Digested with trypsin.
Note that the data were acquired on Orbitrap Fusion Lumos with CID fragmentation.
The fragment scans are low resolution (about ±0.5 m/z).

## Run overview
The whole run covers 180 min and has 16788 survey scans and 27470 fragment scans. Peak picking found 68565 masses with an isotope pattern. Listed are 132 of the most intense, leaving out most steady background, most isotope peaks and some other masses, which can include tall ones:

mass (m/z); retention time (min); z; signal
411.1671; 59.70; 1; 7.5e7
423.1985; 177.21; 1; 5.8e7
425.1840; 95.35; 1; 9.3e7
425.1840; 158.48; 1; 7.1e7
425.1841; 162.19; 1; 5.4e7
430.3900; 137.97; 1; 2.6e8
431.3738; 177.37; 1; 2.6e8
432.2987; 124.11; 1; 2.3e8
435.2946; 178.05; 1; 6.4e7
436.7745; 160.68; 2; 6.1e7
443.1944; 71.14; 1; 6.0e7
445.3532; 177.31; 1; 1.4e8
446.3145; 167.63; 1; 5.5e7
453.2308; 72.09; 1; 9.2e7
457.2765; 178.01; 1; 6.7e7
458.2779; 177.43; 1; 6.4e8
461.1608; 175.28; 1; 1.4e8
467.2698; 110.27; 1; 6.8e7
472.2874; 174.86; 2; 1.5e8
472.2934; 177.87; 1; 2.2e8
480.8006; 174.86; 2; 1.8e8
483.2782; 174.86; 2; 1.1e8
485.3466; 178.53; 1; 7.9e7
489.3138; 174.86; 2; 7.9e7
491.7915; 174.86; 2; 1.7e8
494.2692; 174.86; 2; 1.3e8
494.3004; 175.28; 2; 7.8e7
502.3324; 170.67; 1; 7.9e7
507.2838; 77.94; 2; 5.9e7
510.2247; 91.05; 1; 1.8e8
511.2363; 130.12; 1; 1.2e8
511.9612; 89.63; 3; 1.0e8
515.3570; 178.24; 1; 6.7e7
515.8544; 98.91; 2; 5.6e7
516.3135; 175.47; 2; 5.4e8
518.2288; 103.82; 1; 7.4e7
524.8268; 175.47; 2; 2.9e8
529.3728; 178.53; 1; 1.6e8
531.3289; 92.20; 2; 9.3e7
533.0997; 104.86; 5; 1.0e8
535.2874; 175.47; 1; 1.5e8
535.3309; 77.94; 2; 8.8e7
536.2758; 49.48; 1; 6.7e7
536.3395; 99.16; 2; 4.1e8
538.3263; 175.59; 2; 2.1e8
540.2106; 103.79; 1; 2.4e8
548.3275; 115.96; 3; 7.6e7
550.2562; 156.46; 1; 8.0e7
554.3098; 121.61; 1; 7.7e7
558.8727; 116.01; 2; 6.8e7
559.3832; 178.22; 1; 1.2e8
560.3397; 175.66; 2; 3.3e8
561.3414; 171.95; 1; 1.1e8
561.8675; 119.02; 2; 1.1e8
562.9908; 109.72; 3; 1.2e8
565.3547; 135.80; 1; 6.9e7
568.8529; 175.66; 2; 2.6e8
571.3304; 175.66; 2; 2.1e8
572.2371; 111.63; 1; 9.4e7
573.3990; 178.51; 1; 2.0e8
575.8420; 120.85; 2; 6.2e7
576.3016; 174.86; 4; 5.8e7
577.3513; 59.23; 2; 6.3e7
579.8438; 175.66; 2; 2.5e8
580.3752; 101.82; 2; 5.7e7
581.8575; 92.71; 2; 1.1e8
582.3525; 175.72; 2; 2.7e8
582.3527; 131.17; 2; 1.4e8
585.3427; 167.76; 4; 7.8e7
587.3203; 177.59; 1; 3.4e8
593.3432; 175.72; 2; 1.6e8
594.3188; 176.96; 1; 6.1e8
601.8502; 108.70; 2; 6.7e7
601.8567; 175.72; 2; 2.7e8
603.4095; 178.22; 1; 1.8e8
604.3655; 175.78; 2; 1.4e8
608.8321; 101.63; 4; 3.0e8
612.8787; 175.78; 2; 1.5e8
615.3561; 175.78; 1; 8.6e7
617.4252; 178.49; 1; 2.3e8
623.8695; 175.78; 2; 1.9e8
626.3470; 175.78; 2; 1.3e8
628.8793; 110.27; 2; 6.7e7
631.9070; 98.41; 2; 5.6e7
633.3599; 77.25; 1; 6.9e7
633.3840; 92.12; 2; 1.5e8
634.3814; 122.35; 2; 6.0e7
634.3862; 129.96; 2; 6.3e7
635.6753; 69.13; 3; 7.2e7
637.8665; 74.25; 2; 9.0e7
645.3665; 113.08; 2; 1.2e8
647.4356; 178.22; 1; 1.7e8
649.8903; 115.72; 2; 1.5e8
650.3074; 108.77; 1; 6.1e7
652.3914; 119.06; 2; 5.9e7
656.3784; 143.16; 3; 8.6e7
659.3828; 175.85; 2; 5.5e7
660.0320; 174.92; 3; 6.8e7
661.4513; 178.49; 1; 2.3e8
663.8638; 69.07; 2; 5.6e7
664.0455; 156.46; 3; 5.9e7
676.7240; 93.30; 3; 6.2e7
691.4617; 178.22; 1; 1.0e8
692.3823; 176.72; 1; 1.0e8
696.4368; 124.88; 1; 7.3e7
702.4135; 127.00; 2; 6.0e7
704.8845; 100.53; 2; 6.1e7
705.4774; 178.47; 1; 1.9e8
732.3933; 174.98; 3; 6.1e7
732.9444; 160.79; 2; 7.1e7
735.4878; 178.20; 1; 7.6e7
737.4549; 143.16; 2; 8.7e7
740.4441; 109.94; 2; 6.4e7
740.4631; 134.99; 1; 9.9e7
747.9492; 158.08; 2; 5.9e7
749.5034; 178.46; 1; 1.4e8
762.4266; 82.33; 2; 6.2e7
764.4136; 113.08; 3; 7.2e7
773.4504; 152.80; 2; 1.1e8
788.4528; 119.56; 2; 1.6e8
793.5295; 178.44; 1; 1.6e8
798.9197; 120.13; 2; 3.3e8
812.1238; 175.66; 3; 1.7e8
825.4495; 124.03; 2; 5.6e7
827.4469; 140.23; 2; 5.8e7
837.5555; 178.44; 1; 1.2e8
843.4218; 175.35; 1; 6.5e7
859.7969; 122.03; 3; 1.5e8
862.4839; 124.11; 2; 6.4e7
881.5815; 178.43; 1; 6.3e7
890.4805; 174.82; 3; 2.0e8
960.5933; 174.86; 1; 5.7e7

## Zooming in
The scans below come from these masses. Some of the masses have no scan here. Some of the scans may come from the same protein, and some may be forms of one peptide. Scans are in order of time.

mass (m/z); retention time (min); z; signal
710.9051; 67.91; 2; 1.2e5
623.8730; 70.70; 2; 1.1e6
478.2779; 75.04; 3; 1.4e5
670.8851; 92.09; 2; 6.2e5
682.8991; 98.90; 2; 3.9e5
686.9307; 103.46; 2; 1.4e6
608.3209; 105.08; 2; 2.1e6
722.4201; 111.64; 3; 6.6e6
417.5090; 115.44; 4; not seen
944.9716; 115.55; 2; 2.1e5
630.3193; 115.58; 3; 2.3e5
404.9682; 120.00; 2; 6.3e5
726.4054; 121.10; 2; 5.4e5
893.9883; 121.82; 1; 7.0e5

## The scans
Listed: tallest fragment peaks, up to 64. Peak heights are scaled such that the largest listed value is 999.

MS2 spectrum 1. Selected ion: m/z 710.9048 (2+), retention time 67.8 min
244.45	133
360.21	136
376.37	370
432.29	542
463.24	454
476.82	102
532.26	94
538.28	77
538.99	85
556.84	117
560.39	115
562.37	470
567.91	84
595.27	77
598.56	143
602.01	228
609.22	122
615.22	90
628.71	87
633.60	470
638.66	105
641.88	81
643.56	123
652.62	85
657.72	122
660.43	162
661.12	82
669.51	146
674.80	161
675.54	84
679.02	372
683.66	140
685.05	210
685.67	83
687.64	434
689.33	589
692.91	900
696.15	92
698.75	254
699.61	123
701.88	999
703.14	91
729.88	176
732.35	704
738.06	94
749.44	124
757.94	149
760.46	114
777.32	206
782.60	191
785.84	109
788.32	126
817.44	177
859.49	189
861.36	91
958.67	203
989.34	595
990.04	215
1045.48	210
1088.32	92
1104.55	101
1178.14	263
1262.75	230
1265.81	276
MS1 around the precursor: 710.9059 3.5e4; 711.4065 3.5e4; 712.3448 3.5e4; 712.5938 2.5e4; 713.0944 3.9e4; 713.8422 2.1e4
Fragment assignments:
y1	376.37
b2	432.29
y2	463.24
a4	532.26
b4	560.39
y3	562.37
y4	633.60
b5	689.33
p-H2O++	701.88
y5	732.35
b6	788.32
b7	859.49
y6	861.36
b8	958.67
y8	989.34
b9	1045.48
y9	1104.55
Best match: [TMT6plex]-SDGAEVAVSK[TMT6plex]
Certainty: 0.99

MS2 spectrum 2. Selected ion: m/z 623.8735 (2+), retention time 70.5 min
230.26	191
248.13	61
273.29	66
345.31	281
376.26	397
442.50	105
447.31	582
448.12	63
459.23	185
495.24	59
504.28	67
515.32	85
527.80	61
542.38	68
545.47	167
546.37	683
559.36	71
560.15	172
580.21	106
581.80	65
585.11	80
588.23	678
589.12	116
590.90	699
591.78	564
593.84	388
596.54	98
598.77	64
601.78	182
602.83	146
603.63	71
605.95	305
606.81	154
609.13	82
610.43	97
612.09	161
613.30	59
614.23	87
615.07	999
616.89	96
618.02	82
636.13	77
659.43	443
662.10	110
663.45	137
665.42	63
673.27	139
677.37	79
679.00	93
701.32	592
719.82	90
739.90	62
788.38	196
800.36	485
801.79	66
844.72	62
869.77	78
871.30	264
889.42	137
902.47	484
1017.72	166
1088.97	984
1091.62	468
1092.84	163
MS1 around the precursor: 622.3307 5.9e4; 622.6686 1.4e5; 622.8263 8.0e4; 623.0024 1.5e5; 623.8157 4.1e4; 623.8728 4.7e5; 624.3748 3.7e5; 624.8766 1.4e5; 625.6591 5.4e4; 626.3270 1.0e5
Fragment assignments:
y1	376.26
y2	447.31
y2 iso1	448.12
b2	459.23
y3	546.37
a3	560.15
b3	588.23
b3 iso1	589.12
p-H2O++	615.07
y4	659.43
b4	701.32
y5	788.38
b5	800.36
b6	871.30
y6	902.47
Best match: [TMT6plex]-DNEIVAK[TMT6plex]
Certainty: 0.99

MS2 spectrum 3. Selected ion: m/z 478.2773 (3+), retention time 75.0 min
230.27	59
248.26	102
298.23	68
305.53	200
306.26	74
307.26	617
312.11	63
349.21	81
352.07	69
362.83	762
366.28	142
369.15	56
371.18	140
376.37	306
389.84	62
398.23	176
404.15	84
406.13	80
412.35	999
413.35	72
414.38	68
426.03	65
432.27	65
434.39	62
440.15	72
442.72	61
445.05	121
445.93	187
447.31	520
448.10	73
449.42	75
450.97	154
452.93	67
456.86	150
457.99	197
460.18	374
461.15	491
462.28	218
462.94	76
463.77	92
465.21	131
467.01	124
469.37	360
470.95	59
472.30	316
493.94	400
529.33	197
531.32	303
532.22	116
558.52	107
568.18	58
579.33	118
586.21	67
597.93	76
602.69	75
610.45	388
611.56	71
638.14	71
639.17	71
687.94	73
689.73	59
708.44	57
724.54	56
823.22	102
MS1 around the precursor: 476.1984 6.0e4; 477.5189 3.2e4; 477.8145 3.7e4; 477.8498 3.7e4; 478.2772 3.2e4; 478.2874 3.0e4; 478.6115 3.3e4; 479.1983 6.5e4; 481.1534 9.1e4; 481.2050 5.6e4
Fragment assignments:
b4++	362.83
y1	376.37
b5++	412.35
y2	447.31
p-H2O+++	472.30
b6++	493.94
b7++	529.33
y3	610.45
y3 iso1	611.56
b4	724.54
Best match: [TMT6plex]-LHDEVYAK[TMT6plex]
Certainty: 0.90

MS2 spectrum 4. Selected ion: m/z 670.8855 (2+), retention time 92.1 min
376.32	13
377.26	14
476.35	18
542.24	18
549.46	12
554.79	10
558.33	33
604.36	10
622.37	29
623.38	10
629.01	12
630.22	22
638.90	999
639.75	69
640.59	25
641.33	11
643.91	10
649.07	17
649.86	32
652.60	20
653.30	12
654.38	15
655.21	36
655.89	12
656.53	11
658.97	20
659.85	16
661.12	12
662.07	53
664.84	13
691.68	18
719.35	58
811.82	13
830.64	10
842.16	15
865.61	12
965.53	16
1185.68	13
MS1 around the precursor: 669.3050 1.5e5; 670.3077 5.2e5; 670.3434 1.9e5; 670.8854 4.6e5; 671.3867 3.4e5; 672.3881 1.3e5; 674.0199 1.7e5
Fragment assignments:
y3	622.37
y3 iso1	623.38
p-H2O++	662.07
Best match: [TMT6plex]-FVQDM[Oxidation]VK[TMT6plex]
Certainty: 0.90

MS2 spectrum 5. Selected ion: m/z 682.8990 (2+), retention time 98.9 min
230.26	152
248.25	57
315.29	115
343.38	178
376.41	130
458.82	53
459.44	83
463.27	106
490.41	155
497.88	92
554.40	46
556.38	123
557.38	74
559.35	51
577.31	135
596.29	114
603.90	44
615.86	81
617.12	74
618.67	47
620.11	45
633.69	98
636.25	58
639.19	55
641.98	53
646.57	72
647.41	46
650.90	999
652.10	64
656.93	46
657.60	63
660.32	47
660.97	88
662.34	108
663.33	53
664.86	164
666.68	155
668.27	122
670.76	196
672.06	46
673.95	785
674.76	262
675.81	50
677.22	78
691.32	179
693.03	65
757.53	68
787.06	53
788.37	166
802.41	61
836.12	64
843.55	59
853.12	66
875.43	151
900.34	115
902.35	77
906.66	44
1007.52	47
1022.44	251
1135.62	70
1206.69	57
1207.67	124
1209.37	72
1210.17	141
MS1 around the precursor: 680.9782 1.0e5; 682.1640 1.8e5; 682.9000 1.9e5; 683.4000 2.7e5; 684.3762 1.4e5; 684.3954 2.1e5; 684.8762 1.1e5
Fragment assignments:
a1	315.29
b1	343.38
y1	376.41
y2	463.27
b2	490.41
y3 or b3	577.31
p-H2O++	673.95
b4	691.32
y5 or b5	788.37
y6	875.43
b6	902.35
y7	1022.44
Best match: [TMT6plex]-LFSNPNSK[TMT6plex]
Certainty: 0.99

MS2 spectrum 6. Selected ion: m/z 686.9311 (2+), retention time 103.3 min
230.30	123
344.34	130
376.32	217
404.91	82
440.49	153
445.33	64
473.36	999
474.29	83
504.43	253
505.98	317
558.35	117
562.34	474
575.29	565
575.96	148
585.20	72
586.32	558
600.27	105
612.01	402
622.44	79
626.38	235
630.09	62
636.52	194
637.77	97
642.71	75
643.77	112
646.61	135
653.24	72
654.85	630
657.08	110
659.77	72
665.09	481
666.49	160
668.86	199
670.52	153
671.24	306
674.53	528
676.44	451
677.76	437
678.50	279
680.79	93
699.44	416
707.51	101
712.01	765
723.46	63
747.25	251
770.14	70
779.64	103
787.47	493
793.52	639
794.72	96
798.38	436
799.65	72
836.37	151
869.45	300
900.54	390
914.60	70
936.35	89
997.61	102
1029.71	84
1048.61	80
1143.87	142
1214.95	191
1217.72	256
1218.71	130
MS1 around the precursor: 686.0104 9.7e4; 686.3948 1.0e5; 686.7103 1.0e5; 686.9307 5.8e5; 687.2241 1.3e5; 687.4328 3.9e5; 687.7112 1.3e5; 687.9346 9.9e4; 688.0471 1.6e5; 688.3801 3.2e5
Fragment assignments:
b1	344.34
y1	376.32
a2	445.33
b2	473.36
b2 iso1	474.29
y2	504.43
a3 or y3-NH3	558.35
y3	575.29
b3	586.32
y4	674.53
p-H2O++	677.76
b4	699.44
y5	787.47
b5	798.38
b6	869.45
y6	900.54
b7	997.61
y7	1029.71
Best match: [TMT6plex]-NELIVAQK[TMT6plex]
Certainty: 0.99

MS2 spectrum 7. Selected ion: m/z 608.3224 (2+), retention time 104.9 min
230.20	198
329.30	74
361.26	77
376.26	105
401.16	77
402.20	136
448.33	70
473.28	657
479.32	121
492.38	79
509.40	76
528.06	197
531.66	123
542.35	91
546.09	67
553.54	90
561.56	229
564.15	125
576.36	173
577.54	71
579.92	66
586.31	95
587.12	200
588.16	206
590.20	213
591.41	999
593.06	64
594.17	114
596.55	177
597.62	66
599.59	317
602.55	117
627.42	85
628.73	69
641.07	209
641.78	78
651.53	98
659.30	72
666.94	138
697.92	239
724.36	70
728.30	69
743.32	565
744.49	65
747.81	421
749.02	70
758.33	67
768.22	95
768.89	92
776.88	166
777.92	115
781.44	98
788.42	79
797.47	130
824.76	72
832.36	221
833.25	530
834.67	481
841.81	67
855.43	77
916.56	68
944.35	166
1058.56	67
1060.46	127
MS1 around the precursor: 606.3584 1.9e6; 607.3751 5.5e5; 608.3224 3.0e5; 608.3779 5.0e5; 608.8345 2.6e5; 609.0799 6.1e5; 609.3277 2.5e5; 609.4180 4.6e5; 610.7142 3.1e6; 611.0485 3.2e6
Fragment assignments:
b1	361.26
b2	448.33
y4	492.38
b3	561.56
p-H2O++	599.59
b4	724.36
y6	768.22
b5	781.44
y7	855.43
a6	916.56
b6	944.35
Best match: [TMT6plex]-MSLYGYPR
Certainty: 0.90

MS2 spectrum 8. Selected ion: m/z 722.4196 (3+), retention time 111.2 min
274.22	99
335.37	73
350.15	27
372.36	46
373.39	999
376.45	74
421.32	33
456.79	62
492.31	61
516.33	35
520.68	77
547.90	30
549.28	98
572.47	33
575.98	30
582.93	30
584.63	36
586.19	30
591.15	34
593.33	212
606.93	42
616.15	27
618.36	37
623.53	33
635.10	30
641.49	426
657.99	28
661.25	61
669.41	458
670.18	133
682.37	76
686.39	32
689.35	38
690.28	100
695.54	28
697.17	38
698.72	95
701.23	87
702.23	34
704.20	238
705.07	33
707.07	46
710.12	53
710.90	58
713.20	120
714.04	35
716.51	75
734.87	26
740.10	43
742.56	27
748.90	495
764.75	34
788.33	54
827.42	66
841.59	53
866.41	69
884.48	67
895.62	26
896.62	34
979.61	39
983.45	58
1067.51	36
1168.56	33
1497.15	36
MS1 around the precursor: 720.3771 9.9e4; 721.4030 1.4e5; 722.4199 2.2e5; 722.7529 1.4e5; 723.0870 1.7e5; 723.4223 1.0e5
Fragment assignments:
y4++	335.37
y3	572.47
b11++	641.49
y4	669.41
b13++	698.72
y13-NH3++	704.20
b5	742.56
b14++	748.90
y6	827.42
b6	841.59
y7-H2O	866.41
y7	884.48
y8-H2O	979.61
b8	983.45
b10	1168.56
Best match: [TMT6plex]-AQNAQVAAGQLGGTPPVK[TMT6plex]
Certainty: 0.99

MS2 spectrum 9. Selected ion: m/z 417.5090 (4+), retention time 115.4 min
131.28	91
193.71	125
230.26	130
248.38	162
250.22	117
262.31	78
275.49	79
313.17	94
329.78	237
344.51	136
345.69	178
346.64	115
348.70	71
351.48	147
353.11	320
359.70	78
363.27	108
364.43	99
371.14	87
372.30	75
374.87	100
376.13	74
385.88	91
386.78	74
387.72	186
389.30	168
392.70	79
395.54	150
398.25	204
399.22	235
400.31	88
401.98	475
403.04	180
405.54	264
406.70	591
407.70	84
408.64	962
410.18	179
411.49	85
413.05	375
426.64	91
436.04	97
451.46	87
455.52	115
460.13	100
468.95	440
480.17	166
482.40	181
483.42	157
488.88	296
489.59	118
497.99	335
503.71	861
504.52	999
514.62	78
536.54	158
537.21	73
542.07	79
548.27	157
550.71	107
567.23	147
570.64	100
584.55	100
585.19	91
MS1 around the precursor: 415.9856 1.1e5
Fragment assignments:
y2	262.31
y6-H2O++	348.70
y3	363.27
p-H2O++++	413.05
y7++	536.54
b5-H2O++	542.07
y5	567.23
y8++	585.19
Best match: [TMT6plex]-RLPK[TMT6plex]FGFTSR
Certainty: 0.90

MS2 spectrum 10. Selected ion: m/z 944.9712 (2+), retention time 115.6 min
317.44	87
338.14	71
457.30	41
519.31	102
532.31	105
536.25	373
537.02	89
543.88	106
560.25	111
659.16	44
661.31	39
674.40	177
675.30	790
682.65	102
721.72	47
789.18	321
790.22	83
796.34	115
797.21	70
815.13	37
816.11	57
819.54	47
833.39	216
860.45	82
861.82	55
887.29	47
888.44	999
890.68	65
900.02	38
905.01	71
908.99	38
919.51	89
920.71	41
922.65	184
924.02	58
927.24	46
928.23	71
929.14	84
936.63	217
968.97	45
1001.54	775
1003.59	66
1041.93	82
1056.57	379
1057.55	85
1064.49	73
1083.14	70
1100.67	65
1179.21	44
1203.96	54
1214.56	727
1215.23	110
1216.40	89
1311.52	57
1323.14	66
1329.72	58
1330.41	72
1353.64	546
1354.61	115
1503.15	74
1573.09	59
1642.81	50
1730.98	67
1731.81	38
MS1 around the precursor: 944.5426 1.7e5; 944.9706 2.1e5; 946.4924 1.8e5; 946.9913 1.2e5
Fragment assignments:
y2	338.14
y4-NH3	519.31
a3	532.31
y4	536.25
b3	560.25
b4	675.30
b5	789.18
b5 iso1	790.22
y7	833.39
a6	860.45
b6	888.44
y9	1001.54
b8	1056.57
b8 iso1	1057.55
y10	1100.67
y11	1214.56
y12-H2O	1311.52
y12	1329.72
b11	1353.64
b11 iso1	1354.61
Best match: [TMT6plex]-SGWDNVPAPAEPTYR
Certainty: 0.99

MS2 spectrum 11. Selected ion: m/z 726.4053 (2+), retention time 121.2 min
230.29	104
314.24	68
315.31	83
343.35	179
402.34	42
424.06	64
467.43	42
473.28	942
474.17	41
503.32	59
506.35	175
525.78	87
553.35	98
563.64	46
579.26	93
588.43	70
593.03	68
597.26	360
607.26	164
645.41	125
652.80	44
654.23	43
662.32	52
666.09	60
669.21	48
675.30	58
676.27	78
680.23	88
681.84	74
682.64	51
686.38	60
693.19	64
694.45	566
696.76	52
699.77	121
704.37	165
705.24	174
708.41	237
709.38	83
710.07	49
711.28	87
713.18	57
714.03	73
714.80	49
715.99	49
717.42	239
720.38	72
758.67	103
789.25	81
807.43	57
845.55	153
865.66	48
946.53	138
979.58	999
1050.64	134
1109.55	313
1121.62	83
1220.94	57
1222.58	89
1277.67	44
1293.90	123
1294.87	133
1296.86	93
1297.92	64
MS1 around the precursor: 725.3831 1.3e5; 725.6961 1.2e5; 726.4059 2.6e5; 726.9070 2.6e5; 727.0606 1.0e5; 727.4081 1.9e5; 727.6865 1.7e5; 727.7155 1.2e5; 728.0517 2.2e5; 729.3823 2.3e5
Fragment assignments:
a1	315.31
b1	343.35
y4	402.34
y5	473.28
y5 iso1	474.17
b2	506.35
y6	588.43
y7	645.41
b4	694.45
p-H2O++	717.42
b5	807.43
y9	845.55
y10	946.53
b7	979.58
b8	1050.64
y11	1109.55
b9	1121.62
b11	1277.67
Best match: [TMT6plex]-LYTSLGDAAVGR
Certainty: 0.99

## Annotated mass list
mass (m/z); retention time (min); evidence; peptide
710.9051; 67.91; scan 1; [TMT6plex]-SDGAEVAVSK[TMT6plex]
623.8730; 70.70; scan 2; [TMT6plex]-DNEIVAK[TMT6plex]
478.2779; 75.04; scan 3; [TMT6plex]-LHDEVYAK[TMT6plex]
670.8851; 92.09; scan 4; [TMT6plex]-FVQDM[Oxidation]VK[TMT6plex]
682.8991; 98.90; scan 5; [TMT6plex]-LFSNPNSK[TMT6plex]
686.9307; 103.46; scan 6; [TMT6plex]-NELIVAQK[TMT6plex]
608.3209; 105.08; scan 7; [TMT6plex]-MSLYGYPR
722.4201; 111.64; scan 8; [TMT6plex]-AQNAQVAAGQLGGTPPVK[TMT6plex]
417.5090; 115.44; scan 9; [TMT6plex]-RLPK[TMT6plex]FGFTSR
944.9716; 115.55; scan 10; [TMT6plex]-SGWDNVPAPAEPTYR
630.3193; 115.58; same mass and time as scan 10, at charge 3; [TMT6plex]-SGWDNVPAPAEPTYR
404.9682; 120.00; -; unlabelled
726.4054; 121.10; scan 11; [TMT6plex]-LYTSLGDAAVGR
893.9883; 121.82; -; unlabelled